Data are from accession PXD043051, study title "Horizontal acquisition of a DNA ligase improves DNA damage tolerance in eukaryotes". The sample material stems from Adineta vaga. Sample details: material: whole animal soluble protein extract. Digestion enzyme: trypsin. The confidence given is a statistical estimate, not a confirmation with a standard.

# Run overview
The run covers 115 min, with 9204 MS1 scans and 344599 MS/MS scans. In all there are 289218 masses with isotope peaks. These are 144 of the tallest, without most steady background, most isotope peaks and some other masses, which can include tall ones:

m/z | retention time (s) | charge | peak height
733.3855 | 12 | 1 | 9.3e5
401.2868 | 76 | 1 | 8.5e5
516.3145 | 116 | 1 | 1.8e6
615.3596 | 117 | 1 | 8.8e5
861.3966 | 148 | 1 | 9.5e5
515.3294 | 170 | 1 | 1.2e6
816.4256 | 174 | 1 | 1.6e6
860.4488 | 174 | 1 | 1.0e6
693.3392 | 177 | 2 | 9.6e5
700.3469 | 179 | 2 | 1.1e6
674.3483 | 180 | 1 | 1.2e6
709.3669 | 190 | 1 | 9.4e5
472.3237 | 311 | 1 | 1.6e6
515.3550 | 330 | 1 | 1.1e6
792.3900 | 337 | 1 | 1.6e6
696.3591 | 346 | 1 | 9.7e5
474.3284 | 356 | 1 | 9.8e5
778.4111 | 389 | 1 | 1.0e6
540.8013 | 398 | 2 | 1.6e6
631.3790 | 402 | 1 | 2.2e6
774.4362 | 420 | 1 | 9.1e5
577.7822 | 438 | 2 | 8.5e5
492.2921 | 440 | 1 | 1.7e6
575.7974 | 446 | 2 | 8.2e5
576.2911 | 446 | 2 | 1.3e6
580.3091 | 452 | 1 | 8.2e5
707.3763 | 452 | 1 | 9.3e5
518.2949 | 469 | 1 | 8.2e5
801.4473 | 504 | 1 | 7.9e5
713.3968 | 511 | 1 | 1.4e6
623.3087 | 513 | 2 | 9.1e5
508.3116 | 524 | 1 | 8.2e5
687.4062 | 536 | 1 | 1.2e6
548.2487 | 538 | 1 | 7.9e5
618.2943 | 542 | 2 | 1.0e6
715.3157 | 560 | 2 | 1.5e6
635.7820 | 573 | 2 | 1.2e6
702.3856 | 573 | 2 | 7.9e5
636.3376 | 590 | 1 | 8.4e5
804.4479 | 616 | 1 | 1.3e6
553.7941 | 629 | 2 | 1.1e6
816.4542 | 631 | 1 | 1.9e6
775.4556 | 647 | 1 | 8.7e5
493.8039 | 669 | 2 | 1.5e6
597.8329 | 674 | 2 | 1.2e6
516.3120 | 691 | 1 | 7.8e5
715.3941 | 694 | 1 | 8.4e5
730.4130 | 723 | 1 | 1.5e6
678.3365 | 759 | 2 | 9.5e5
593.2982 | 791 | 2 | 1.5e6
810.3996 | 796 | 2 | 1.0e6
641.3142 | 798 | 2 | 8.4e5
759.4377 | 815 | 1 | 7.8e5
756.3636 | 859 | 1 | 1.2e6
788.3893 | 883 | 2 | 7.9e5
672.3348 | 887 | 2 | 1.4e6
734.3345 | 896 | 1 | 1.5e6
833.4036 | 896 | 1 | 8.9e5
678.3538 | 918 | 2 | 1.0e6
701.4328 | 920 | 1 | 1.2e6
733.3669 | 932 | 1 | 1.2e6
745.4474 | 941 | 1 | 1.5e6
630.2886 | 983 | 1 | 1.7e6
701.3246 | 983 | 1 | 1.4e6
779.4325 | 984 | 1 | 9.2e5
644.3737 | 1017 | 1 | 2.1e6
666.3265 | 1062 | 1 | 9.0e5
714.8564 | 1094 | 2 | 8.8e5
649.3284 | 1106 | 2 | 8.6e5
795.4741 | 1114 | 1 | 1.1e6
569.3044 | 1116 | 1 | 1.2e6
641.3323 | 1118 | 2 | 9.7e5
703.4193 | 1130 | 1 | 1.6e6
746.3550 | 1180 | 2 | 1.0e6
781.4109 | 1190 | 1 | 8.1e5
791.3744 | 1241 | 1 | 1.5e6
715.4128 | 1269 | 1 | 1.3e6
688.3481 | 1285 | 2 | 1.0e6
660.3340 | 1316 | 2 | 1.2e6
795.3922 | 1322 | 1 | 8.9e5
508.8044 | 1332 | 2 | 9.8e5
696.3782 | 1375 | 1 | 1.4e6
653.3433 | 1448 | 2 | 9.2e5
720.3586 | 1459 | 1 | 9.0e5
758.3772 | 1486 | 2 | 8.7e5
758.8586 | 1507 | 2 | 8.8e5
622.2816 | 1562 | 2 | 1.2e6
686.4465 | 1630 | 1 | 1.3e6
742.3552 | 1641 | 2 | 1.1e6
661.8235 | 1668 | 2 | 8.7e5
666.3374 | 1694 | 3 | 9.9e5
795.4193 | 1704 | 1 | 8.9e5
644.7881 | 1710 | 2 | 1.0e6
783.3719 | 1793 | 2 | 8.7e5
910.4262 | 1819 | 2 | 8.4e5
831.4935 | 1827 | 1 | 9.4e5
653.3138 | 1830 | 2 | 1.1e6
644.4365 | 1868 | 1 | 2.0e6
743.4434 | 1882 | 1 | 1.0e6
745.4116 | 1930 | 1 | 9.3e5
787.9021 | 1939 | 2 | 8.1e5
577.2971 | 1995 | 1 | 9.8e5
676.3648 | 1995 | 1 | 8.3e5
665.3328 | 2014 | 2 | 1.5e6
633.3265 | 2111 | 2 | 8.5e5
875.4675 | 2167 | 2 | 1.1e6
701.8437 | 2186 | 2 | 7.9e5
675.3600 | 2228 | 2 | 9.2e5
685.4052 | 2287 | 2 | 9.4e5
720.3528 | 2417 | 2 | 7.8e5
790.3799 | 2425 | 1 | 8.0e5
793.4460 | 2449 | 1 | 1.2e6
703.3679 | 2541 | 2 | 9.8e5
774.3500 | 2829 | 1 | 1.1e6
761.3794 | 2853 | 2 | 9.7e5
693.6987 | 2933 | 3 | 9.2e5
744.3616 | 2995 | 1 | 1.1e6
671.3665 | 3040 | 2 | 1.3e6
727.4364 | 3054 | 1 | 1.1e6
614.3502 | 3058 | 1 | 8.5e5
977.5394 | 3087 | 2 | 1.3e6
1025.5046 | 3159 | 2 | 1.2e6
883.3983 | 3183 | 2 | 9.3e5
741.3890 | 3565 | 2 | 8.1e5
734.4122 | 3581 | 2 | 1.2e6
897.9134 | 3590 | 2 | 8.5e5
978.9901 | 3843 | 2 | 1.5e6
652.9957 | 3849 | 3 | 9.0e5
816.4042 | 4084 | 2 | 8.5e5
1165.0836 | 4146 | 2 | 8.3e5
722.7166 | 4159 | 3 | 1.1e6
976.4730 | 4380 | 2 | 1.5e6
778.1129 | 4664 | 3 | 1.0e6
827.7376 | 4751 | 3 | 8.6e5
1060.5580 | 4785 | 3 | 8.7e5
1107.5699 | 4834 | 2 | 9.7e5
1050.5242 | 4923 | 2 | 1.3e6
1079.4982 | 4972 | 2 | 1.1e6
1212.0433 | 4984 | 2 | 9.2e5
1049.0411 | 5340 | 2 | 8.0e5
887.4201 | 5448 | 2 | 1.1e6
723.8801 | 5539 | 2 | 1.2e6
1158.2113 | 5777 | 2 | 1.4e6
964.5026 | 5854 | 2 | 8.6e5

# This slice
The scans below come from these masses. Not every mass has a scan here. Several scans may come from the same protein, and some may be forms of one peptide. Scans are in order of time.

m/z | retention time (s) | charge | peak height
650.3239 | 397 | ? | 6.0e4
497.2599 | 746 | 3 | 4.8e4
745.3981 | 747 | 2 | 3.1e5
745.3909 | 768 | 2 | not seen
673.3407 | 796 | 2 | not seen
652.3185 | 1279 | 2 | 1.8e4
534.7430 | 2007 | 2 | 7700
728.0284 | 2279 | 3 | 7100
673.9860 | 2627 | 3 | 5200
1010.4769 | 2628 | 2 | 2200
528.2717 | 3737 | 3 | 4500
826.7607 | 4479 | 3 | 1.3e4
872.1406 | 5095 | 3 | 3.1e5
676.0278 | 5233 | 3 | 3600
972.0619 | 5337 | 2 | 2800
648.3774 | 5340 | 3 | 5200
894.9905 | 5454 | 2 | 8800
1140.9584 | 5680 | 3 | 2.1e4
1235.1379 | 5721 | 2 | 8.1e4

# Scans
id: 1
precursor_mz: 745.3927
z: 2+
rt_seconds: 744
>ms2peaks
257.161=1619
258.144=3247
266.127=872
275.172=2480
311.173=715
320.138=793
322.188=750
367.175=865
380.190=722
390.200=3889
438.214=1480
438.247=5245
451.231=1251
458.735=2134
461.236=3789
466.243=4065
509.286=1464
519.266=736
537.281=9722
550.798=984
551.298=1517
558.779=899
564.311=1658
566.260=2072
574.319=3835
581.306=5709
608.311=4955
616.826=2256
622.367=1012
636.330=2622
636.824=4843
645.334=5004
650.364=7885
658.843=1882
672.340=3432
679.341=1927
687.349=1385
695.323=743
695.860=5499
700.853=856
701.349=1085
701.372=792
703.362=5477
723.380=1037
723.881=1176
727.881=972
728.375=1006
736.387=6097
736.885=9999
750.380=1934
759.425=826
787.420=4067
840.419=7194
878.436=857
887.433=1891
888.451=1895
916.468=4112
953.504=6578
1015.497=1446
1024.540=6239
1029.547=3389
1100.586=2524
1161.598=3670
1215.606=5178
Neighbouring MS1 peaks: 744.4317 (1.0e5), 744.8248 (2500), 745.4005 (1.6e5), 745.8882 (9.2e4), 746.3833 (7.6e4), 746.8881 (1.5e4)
Candidate: VTQHAIHELADQK (confidence 0.99)
Source protein: ATP synthase F(0) complex subunit e, mitochondrial (EDS130_LOCUS8742, A0A813Y6C5, Adineta ricciae)
Assigned peaks: 736.885 prec-NH3(2+); 537.281 b5; 650.364 b6; 840.419 y7; 953.504 y8; 1024.540 y9; 736.387 prec-H2O(2+); 581.306 y10(2+); 695.860 y12(2+); 703.362 y6; 438.247 a4; 1215.606 b11; 645.334 y11(2+); 608.311 b11(2+); 636.824 y11-NH3(2+); 916.468 b8; 787.420 b7; 466.243 b4; 390.200 y3; 574.319 y5; 461.236 y4; 1161.598 y10; 672.340 b12(2+); 1029.547 b9; 258.144 y2-NH3; 636.330 y11-H2O(2+); 1100.586 b10; 275.172 y2; 458.735 b8(2+); 257.161 y2-H2O; 509.286 a5; 687.349 y12-NH3(2+); 451.231 int. AIHE; 622.367 a6; 550.798 b10(2+); 266.127 int. QH; 367.175 int. TQH; 759.425 a7; 322.188 int. HAI; 519.266 b5-H2O; 380.190 int. IHE; 311.173 b3-H2O

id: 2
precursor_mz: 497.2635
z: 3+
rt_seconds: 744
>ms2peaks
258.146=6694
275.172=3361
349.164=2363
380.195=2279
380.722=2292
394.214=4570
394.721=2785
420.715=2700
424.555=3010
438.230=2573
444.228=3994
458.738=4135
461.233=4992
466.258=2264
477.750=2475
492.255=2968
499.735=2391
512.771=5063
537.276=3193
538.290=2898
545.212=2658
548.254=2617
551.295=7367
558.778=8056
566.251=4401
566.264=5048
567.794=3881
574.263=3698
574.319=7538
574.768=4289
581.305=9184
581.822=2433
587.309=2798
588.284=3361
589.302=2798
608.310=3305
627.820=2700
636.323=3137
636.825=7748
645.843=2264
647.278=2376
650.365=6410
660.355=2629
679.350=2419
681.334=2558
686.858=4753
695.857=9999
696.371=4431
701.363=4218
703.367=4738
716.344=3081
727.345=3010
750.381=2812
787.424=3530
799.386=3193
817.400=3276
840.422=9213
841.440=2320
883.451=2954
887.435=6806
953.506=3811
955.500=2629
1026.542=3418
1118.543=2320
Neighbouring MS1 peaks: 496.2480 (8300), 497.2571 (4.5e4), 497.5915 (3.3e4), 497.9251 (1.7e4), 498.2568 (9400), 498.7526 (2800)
Same neutral mass as scan 1, at another charge and at about the same time. Recurring here: that scan's y2, y4, y5, y6, y7, y8, y10(2+) and y12(2+).
Candidate: VTQHAIHELADQK (confidence 0.99)
Source protein: ATP synthase F(0) complex subunit e, mitochondrial (EDS130_LOCUS8742, A0A813Y6C5, Adineta ricciae)
Assigned peaks: 695.857 y12(2+); 840.422 y7; 581.305 y10(2+); 636.825 y11-NH3(2+); 574.319 y5; 258.146 y2-NH3; 650.365 b6; 512.771 y9(2+); 461.233 y4; 686.858 y12-H2O(2+); 703.367 y6; 394.214 b7(2+); 458.738 b8(2+); 953.506 y8; 787.424 b7; 275.172 y2; 608.310 b11(2+); 537.276 b5; 636.323 y11-H2O(2+); 420.715 y7(2+); 380.195 int. IHE

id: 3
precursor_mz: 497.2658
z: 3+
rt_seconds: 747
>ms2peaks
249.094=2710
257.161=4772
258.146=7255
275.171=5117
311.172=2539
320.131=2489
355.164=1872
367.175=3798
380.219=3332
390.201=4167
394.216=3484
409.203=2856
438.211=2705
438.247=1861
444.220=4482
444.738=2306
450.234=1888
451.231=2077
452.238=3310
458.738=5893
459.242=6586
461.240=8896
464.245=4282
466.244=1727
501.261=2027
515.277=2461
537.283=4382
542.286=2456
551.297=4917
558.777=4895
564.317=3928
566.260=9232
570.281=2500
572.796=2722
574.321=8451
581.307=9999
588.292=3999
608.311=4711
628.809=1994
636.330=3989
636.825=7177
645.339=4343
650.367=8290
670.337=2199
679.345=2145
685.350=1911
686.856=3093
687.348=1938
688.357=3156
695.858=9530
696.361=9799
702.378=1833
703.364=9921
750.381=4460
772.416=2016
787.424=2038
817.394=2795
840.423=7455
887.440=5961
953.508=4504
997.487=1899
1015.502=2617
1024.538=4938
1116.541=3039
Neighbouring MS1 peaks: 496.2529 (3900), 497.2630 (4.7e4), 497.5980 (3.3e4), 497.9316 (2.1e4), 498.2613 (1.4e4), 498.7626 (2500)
The same neutral mass as scan 1, in a different charge state and at about the same time. Recurring here: scan 1's y5, y6, y7, y8, y9, y10(2+), y11(2+) and y12(2+).
Candidate: VTQHAIHELADQK (confidence 0.99)
Source protein: ATP synthase F(0) complex subunit e, mitochondrial (EDS130_LOCUS8742, A0A813Y6C5, Adineta ricciae)
Assigned peaks: 581.307 y10(2+); 703.364 y6; 696.361 y12(2+) isotope; 695.858 y12(2+); 461.240 y4; 574.321 y5; 650.367 b6; 840.423 y7; 258.146 y2-NH3; 636.825 y11-NH3(2+); 459.242 b8(2+) isotope; 458.738 b8(2+); 275.171 y2; 1024.538 y9; 257.161 y2-H2O; 608.311 b11(2+); 953.508 y8; 537.283 b5; 645.339 y11(2+); 464.245 y12(3+); 390.201 y3; 636.330 y11-H2O(2+); 367.175 int. TQH; 394.216 b7(2+); 686.856 y12-H2O(2+); 572.796 y10-NH3(2+); 438.211 int. TQHA; 311.172 b3-H2O; 515.277 b9(2+); 542.286 b10-NH3(2+); 451.231 int. AIHE; 787.424 b7; 687.348 y12-NH3(2+); 685.350 y6-H2O; 438.247 a4; 466.244 b4

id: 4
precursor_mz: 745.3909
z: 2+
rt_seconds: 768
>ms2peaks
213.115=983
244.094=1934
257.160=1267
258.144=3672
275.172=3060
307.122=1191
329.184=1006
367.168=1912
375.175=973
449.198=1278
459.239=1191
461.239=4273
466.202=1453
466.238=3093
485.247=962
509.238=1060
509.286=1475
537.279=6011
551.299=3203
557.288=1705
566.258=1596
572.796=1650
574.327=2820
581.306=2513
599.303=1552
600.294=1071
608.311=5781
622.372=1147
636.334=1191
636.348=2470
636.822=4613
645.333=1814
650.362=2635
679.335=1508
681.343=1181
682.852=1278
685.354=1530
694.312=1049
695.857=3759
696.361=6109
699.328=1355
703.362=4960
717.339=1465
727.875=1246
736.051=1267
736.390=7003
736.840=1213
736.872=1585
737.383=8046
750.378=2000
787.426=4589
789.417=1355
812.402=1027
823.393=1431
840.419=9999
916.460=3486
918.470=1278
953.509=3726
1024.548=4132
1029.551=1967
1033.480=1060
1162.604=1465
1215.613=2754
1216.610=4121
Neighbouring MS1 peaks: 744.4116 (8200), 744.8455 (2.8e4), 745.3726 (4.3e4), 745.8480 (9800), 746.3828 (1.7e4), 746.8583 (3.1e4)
The same neutral mass as scan 2, at another charge and at about the same time. Shared peaks include that scan's y2, y4, y5, y6, y7, y8, y10(2+) and y12(2+).
Candidate: VTQHAIHELADQK (confidence 0.99)
Source protein: ATP synthase F(0) complex subunit e, mitochondrial (EDS130_LOCUS8742, A0A813Y6C5, Adineta ricciae)
Assigned peaks: 840.419 y7; 736.390 prec-H2O(2+); 696.361 y12(2+) isotope; 537.279 b5; 608.311 b11(2+); 703.362 y6; 636.822 y11-NH3(2+); 787.426 b7; 461.239 y4; 1024.548 y9; 1216.610 b11 isotope; 695.857 y12(2+); 953.509 y8; 258.144 y2-NH3; 916.460 b8; 466.238 b4; 275.172 y2; 574.327 y5; 1215.613 b11; 650.362 b6; 581.306 y10(2+); 1029.551 b9; 244.094 int. DQ; 645.333 y11(2+); 557.288 y5-NH3; 572.796 y10-NH3(2+); 736.872 prec-NH3(2+); 599.303 b11-H2O(2+); 685.354 y6-H2O; 509.286 a5; 823.393 y7-NH3; 257.160 y2-H2O; 636.334 y11-H2O(2+); 622.372 a6; 329.184 b3

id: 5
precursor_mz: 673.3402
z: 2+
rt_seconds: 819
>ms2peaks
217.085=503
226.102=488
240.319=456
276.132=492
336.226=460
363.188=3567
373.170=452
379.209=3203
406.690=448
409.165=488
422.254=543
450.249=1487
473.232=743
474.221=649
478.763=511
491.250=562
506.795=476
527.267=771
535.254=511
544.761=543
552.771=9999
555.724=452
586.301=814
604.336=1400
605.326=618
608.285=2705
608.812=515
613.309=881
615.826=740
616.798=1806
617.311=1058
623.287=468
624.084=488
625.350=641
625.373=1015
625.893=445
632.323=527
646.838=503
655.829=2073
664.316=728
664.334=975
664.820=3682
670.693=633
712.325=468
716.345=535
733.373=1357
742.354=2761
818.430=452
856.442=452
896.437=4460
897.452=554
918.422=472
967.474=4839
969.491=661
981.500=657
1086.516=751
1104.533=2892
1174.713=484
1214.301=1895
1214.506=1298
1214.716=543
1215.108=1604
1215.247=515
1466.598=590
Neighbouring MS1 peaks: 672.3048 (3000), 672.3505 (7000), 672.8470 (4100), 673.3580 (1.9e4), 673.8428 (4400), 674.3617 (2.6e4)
Candidate: LQHAYEIQSEK (confidence 0.99)
Source protein: BRCT domain-containing protein (EDS130_LOCUS23725, A0A814UA96, Adineta ricciae)
Assigned peaks: 552.771 y9(2+); 967.474 y8; 896.437 y7; 363.188 y3; 379.209 b3; 1104.533 y9; 742.354 b6; 608.285 y10-NH3(2+); 616.798 y10(2+); 450.249 b4; 604.336 y5; 733.373 y6; 664.334 prec-H2O(2+); 613.309 b5; 1086.516 y9-H2O; 473.232 y4-H2O; 474.221 y4-NH3; 491.250 y4; 422.254 a4; 716.345 y6-NH3

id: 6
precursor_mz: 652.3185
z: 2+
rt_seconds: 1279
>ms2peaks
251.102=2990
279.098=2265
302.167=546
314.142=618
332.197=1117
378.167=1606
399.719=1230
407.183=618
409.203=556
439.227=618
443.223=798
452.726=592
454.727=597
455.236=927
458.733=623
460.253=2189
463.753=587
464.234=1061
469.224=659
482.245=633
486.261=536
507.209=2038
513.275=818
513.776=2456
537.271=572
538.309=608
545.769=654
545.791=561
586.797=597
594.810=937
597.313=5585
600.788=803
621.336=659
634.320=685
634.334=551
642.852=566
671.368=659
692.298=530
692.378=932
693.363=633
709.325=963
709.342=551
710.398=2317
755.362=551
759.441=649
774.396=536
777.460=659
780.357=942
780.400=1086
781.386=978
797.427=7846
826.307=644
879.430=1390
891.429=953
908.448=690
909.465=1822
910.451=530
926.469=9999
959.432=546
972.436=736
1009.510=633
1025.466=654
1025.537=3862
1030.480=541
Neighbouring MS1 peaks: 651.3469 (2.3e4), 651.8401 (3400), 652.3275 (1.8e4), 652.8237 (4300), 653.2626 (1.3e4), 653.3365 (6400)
Candidate: DYVESLHQNAK (confidence 0.99)
Source protein: a variant or close relative of Protein-tyrosine sulfotransferase (EDS130_LOCUS6743, A0A813V3A1, Adineta ricciae)
Assigned peaks: 926.469 y8; 797.427 y7; 597.313 y5; 1025.537 y9; 251.102 a2; 710.398 y6; 279.098 b2; 460.253 y4; 507.209 b4; 378.167 b3; 332.197 y3; 780.400 y7-NH3; 594.810 y10(2+); 513.275 y9(2+); 443.223 y4-NH3; 972.436 b8; 908.448 y8-H2O; 693.363 y6-NH3; 454.727 y8-H2O(2+)

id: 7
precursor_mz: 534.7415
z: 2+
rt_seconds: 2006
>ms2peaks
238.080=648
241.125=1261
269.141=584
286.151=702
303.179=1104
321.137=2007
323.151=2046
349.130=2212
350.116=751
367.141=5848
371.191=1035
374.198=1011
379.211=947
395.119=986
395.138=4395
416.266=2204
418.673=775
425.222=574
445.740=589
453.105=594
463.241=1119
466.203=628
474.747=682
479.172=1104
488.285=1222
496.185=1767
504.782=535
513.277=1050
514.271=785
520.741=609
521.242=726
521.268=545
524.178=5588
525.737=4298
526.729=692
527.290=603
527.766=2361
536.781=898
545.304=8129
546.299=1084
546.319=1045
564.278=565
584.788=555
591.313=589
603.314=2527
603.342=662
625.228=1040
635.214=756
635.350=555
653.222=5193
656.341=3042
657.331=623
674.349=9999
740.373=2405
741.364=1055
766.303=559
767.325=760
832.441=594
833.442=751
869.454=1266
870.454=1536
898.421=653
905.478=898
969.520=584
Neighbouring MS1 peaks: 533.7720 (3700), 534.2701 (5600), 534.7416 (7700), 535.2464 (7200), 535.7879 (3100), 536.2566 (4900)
Candidate: no reliable match

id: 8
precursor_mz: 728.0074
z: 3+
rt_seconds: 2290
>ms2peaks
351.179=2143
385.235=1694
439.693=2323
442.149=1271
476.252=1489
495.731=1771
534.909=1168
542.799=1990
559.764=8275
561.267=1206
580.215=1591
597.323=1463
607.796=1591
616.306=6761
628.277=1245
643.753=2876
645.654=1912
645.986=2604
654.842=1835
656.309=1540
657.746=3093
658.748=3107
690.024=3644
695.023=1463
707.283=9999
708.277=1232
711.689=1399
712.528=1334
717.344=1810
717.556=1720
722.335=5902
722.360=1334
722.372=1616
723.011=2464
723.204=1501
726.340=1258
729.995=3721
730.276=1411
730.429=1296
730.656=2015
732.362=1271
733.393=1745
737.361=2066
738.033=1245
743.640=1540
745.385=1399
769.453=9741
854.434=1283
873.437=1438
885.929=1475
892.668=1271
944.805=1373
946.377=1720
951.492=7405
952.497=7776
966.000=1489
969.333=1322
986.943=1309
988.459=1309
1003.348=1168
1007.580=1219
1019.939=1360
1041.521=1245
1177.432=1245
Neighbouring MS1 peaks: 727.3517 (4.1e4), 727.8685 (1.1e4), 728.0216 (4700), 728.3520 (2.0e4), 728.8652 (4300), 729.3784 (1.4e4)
Candidate: C[+57.0215]SHGSVMDESSHVPAIGGINK (confidence 0.90)
Source protein: VWA7 N-terminal domain-containing protein (D4NWF9, Adineta vaga)
Assigned peaks: 707.283 b13(2+); 769.453 y8; 722.335 prec-NH3(3+); 657.746 b12(2+); 645.986 y19(3+) isotope; 645.654 y19(3+); 654.842 y13(2+); 385.235 y8(2+); 580.215 b11-H2O(2+); 442.149 b4; 1177.432 b11; 1003.348 b9

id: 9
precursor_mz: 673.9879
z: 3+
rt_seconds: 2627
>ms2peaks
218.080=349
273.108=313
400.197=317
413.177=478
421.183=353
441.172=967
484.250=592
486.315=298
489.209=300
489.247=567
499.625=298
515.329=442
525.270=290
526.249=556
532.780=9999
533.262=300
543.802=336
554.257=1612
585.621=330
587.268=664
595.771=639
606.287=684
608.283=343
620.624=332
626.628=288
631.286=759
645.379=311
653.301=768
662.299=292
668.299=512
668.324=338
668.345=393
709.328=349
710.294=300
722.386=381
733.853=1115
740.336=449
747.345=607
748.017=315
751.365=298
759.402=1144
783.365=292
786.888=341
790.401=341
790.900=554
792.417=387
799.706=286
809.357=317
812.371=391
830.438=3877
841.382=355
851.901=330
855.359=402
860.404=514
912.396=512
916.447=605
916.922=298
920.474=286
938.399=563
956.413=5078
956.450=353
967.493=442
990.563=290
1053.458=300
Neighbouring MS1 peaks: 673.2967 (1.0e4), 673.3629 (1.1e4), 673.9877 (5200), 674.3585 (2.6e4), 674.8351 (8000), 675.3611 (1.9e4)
Candidate: TSDHLWTDPHADELVQR (confidence 0.99)
Source protein: Protein-tyrosine sulfotransferase (EDS130_LOCUS6743, A0A813V3A1, Adineta ricciae) (or a close relative)
Assigned peaks: 532.780 y9(2+); 956.413 b8; 830.438 y7; 554.257 b5; 759.402 y6; 733.853 y12(2+); 441.172 b4; 631.286 b11(2+); 595.771 b10(2+); 916.447 y15(2+); 484.250 y8(2+); 938.399 b8-H2O; 790.900 y13(2+) isotope; 413.177 a4; 740.336 b6; 515.329 y4; 967.493 y8; 841.382 b7; 421.183 int. DPHA; 790.401 y13(2+); 668.324 prec-NH3(3+); 1053.458 b9

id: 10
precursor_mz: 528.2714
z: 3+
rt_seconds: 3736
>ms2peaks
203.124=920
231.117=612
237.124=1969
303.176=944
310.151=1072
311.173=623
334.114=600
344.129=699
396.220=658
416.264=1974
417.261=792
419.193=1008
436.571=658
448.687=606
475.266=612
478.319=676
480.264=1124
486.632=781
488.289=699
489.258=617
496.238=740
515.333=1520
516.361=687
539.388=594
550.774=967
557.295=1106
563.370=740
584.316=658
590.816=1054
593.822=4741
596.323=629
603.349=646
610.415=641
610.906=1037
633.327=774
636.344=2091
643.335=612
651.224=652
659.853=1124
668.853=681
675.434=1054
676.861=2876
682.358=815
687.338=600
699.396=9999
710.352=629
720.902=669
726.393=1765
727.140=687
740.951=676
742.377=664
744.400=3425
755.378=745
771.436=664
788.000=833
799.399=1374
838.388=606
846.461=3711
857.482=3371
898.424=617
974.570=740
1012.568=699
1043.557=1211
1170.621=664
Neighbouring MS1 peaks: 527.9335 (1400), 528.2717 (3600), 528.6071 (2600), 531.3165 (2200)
Candidate: MVTAHWLNDVLQR (confidence 0.90)
Source protein: BRCT domain-containing protein (EDS130_LOCUS23725, A0A814UA96, Adineta ricciae)
Assigned peaks: 744.400 y6; 857.482 y7; 676.861 y11(2+); 416.264 y3; 726.393 y12(2+); 515.333 y4; 1043.557 y8; 310.151 int. TAH; 590.816 y9(2+); 303.176 y2; 203.124 a2; 231.117 b2

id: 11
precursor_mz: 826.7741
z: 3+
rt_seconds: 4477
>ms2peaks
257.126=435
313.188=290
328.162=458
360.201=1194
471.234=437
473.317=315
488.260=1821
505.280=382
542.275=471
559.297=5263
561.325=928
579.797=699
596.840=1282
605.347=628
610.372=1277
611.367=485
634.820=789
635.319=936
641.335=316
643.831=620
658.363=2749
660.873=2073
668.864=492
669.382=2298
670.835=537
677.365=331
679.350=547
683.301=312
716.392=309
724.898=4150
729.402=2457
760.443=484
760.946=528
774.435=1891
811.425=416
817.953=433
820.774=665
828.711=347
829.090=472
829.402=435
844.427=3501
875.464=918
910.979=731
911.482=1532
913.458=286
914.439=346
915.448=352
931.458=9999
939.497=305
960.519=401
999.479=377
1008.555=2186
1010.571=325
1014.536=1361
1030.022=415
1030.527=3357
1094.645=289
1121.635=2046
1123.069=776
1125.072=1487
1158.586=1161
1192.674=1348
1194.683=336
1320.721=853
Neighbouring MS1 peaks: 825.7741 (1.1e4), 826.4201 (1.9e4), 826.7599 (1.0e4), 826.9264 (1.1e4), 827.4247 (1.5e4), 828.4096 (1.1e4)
Candidate: LFIVHPTEAIAQQVSDAVAQGQR (confidence 0.99)
Source protein: VWA7 N-terminal domain-containing protein (D4NWF9, Adineta vaga)
Assigned peaks: 931.458 y9; 559.297 y5; 724.898 b13(2+); 844.427 y8; 1030.527 y10; 658.363 y6; 729.402 y7; 1008.555 b9; 660.873 b12(2+); 1121.635 b10; 774.435 b14(2+); 488.260 y4; 911.482 b17(2+) isotope; 1192.674 b11; 596.840 b11(2+); 610.372 b5; 360.201 y3; 1158.586 y11; 635.319 y12-NH3(2+); 561.325 b10(2+); 875.464 b16(2+); 1320.721 b12; 634.820 y12-H2O(2+); 910.979 b17(2+); 579.797 y11(2+); 820.774 prec-H2O(3+); 643.831 y12(2+); 679.350 y13(2+); 670.835 y13-NH3(2+); 542.275 y5-NH3; 328.162 int. AQQ; 471.234 y4-NH3; 257.126 int. QQ; 817.953 b15(2+); 960.519 b18(2+); 915.448 y9-NH3 isotope; 914.439 y9-NH3; 641.335 y6-NH3; 473.317 b4; 716.392 b13-NH3(2+); 313.188 int. IAQ; 913.458 y9-H2O

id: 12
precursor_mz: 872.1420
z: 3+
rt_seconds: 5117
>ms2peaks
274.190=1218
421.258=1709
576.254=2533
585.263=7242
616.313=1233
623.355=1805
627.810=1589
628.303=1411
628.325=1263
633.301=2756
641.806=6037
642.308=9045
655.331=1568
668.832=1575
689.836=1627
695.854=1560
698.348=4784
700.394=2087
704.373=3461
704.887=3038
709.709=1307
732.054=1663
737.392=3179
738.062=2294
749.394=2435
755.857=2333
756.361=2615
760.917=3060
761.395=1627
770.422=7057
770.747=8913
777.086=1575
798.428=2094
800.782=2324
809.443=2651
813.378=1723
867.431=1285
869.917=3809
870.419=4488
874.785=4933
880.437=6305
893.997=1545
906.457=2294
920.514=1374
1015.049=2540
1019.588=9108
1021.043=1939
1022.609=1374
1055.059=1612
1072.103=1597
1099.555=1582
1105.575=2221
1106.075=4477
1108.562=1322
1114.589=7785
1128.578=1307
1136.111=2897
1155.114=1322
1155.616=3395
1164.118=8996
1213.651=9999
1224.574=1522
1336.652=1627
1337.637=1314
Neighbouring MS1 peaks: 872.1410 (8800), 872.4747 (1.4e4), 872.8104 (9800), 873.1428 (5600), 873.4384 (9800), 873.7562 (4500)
Candidate: none found

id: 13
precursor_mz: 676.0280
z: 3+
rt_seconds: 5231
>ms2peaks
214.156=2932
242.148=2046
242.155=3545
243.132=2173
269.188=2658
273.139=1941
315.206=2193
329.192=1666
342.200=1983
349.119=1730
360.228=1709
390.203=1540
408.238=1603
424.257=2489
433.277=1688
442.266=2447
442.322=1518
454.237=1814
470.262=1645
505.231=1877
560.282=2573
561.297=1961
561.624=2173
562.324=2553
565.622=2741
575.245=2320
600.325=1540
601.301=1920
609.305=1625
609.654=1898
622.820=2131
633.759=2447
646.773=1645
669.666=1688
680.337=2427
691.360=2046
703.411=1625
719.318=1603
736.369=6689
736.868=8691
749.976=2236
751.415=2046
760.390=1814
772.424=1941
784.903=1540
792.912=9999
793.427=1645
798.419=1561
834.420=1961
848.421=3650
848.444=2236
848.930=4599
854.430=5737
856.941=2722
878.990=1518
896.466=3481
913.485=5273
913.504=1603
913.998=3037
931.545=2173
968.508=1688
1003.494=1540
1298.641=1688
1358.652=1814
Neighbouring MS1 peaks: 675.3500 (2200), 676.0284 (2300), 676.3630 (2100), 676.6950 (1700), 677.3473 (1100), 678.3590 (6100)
Candidate: SLLQILDFELYEHIHR (confidence 0.99)
Source protein: Protein-tyrosine sulfotransferase (EDS130_LOCUS6743, A0A813V3A1, Adineta ricciae)
Assigned peaks: 792.912 y12(2+); 736.868 y11(2+) isotope; 736.369 y11(2+); 854.430 y6; 913.485 y14(2+); 848.930 y13-NH3(2+) isotope; 848.421 y13-NH3(2+); 856.941 y13(2+); 562.324 y4; 424.257 b4-H2O; 442.266 b4; 691.360 y5; 342.200 int. ILD; 505.231 int. LDFE; 1358.652 y10; 470.262 int. QILD; 408.238 y3-NH3; 913.504 b8-NH3; 390.203 int. FEL

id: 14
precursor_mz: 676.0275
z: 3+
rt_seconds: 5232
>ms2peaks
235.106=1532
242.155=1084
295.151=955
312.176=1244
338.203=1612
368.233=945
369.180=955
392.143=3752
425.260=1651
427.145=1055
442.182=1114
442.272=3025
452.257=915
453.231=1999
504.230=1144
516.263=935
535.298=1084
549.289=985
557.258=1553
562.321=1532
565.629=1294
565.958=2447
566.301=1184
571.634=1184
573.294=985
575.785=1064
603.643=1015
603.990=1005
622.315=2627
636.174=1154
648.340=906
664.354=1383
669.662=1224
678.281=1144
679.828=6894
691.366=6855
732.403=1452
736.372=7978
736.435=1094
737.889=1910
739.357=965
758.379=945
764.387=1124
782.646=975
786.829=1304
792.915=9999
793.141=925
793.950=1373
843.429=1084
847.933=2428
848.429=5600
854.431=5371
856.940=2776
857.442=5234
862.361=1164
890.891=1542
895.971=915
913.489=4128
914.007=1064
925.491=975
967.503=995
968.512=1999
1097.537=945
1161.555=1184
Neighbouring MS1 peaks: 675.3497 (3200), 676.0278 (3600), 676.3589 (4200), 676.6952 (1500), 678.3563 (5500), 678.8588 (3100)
The same precursor as scan 13 and at about the same time. Shared peaks include that scan's b4, y4, y5, y6, y11(2+), y12(2+), y13(2+) and y14(2+).
Candidate: SLLQILDFELYEHIHR (confidence 0.99)
Source protein: Protein-tyrosine sulfotransferase (EDS130_LOCUS6743, A0A813V3A1, Adineta ricciae)
Assigned peaks: 792.915 y12(2+); 736.372 y11(2+); 679.828 y10(2+); 691.366 y5; 848.429 y13-NH3(2+); 854.431 y6; 857.442 y13(2+) isotope; 913.489 y14(2+); 392.143 int. DFE; 442.272 b4; 856.940 y13(2+); 622.315 y9(2+); 847.933 y13-H2O(2+); 425.260 y3; 562.321 y4; 312.176 y2; 571.634 y13(3+); 967.503 y7; 295.151 y2-NH3

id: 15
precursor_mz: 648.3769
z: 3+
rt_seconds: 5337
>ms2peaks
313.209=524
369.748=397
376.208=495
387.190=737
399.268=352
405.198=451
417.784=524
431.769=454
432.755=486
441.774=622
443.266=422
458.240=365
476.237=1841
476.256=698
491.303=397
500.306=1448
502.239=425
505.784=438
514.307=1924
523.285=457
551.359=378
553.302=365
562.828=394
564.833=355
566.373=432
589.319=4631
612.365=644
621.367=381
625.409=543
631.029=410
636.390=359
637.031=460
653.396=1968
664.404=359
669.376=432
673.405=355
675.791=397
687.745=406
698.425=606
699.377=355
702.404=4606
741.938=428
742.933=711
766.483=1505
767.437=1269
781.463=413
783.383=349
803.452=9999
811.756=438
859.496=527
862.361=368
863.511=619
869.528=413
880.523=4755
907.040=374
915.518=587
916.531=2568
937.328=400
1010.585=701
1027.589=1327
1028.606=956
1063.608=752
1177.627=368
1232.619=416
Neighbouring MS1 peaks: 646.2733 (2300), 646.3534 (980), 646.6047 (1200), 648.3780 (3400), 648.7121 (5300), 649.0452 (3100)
Candidate: LNSKPLINFLTILAEEK (confidence 0.99)
Source protein: CID domain-containing protein (EDS130_LOCUS21636, A0A814RH00, Adineta ricciae)
Assigned peaks: 803.452 y7; 880.523 b8; 589.319 y5; 702.404 y6; 916.531 y8; 653.396 b6; 514.307 b9(2+); 476.237 y4; 766.483 b7; 1027.589 b9; 1063.608 y9; 387.190 y3-H2O; 1010.585 b9-NH3; 612.365 b11-H2O(2+); 863.511 b8-NH3; 698.425 int. PLINFL; 915.518 y16(2+); 523.285 b5-NH3; 431.769 b8-H2O(2+); 405.198 y3; 505.784 b9-NH3(2+); 741.938 y13-H2O(2+); 443.266 b4; 621.367 b11(2+); 1177.627 y10

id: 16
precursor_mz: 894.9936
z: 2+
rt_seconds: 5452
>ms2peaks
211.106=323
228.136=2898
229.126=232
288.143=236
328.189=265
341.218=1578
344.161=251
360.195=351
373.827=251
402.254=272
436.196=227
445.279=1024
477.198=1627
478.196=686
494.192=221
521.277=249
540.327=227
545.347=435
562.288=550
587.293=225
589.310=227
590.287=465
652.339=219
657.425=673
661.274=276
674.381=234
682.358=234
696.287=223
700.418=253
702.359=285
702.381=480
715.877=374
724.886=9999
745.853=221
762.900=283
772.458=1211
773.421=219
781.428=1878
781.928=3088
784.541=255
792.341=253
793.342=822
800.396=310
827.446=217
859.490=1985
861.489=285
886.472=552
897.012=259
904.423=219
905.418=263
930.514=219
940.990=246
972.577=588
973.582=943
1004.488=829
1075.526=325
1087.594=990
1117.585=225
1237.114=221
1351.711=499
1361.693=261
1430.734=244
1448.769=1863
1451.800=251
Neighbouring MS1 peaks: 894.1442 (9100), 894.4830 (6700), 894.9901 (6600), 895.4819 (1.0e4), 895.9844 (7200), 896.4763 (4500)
Candidate: INIPTYDLSDLVANIK (confidence 0.99)
Source protein: VWA7 N-terminal domain-containing protein (D4NWF9, Adineta vaga)
Assigned peaks: 724.886 y13(2+); 781.928 y14(2+) isotope; 228.136 b2; 859.490 y8; 781.428 y14(2+); 1448.769 y13; 477.198 int. PTYD; 341.218 b3; 772.458 y7; 445.279 y4; 1087.594 y10; 657.425 y6; 972.577 y9; 886.472 prec-NH3(2+); 1351.711 y12; 702.381 b6; 590.287 int. PTYDL; 715.877 y13-H2O(2+); 211.106 b2-NH3; 800.396 b7-NH3; 328.189 int. DLV; 1430.734 y13-H2O

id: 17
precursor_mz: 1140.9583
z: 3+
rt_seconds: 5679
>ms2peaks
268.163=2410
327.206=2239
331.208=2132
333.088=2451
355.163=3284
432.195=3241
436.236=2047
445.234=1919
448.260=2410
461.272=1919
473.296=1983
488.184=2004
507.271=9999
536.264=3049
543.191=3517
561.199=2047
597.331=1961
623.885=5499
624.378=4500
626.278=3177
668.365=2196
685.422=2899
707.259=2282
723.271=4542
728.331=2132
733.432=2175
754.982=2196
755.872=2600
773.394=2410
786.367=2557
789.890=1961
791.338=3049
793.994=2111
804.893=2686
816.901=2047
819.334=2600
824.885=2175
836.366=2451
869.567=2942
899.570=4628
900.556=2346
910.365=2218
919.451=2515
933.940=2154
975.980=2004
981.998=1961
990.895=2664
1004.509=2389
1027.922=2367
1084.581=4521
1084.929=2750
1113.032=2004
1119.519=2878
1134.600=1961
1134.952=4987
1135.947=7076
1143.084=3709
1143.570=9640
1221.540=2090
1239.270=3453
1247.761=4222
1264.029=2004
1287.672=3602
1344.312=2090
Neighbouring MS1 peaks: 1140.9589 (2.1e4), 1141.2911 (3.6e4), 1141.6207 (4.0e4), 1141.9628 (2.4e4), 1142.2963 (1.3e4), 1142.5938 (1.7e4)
Candidate: unidentified

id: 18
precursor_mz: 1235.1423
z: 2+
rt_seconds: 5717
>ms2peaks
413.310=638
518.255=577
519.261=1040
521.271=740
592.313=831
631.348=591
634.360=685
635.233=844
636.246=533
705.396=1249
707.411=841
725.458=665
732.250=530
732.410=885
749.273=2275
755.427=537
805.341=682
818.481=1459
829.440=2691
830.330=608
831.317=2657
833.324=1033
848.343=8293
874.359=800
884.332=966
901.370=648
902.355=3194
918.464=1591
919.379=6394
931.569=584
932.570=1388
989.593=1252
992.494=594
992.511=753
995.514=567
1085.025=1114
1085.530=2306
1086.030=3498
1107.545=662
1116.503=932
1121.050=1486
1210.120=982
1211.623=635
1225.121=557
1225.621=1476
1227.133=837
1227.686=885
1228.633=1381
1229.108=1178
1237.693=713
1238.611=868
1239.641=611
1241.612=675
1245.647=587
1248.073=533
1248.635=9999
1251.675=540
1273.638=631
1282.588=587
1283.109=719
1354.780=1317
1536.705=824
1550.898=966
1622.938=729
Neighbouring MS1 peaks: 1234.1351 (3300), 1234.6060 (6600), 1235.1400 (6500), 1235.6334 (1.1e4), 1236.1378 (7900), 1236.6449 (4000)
Candidate: NFDEENVAPVPILIDANINMLK (confidence 0.90)
Source protein: CID domain-containing protein (EDS130_LOCUS21636, A0A814RH00, Adineta ricciae)
Assigned peaks: 848.343 b7; 919.379 b8; 902.355 b8-NH3; 831.317 b7-NH3; 749.273 b6; 918.464 y8; 1354.780 y12; 1550.898 y14; 732.410 y6; 635.233 b5; 901.370 b8-H2O; 830.330 b7-H2O; 732.250 b6-NH3

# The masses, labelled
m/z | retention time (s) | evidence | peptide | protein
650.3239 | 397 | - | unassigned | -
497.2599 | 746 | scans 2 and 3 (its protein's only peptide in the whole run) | VTQHAIHELADQK | ATP synthase F(0) complex subunit e, mitochondrial (A0A813Y6C5) (rests on one peptide)
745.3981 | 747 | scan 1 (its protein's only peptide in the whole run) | VTQHAIHELADQK | ATP synthase F(0) complex subunit e, mitochondrial (A0A813Y6C5) (rests on one peptide)
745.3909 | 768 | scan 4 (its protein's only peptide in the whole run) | VTQHAIHELADQK | ATP synthase F(0) complex subunit e, mitochondrial (A0A813Y6C5) (rests on one peptide)
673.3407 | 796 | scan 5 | LQHAYEIQSEK | BRCT domain-containing protein (A0A814UA96)
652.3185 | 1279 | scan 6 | DYVESLHQNAK | a variant or close relative of Protein-tyrosine sulfotransferase (A0A813V3A1)
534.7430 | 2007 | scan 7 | unassigned | -
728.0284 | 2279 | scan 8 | C[+57.0215]SHGSVMDESSHVPAIGGINK | VWA7 N-terminal domain-containing protein (D4NWF9)
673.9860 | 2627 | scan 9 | TSDHLWTDPHADELVQR | Protein-tyrosine sulfotransferase (A0A813V3A1) (or a close relative)
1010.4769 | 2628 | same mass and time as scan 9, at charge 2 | TSDHLWTDPHADELVQR | Protein-tyrosine sulfotransferase (A0A813V3A1) (or a close relative)
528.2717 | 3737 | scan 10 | MVTAHWLNDVLQR | BRCT domain-containing protein (A0A814UA96)
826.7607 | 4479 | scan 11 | LFIVHPTEAIAQQVSDAVAQGQR | VWA7 N-terminal domain-containing protein (D4NWF9)
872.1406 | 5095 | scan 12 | unassigned | -
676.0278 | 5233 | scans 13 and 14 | SLLQILDFELYEHIHR | Protein-tyrosine sulfotransferase (A0A813V3A1)
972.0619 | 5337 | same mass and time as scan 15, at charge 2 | LNSKPLINFLTILAEEK | CID domain-containing protein (A0A814RH00)
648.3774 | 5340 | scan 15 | LNSKPLINFLTILAEEK | CID domain-containing protein (A0A814RH00)
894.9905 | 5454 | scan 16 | INIPTYDLSDLVANIK | VWA7 N-terminal domain-containing protein (D4NWF9)
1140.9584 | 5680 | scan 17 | unassigned | -
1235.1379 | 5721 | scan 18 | NFDEENVAPVPILIDANINMLK | CID domain-containing protein (A0A814RH00)

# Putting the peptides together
- Scans 5 and 10: 2 peptides of BRCT domain-containing protein (EDS130_LOCUS23725, A0A814UA96, Adineta ricciae). These scans cover residues 168-178 and 463-475 of its 884 residues.
- Scans 6, 9, 13 and 14: 3 peptides of Protein-tyrosine sulfotransferase (EDS130_LOCUS6743, A0A813V3A1, Adineta ricciae) or of its close relatives.
- Scans 8, 11 and 16: 3 peptides of VWA7 N-terminal domain-containing protein (D4NWF9, Adineta vaga). These scans cover residues 283-303, 347-369 and 415-430 of its 461 residues.
- Scans 15 and 18: 2 peptides of CID domain-containing protein (EDS130_LOCUS21636, A0A814RH00, Adineta ricciae). These scans cover residues 44-60 and 610-631 of its 932 residues.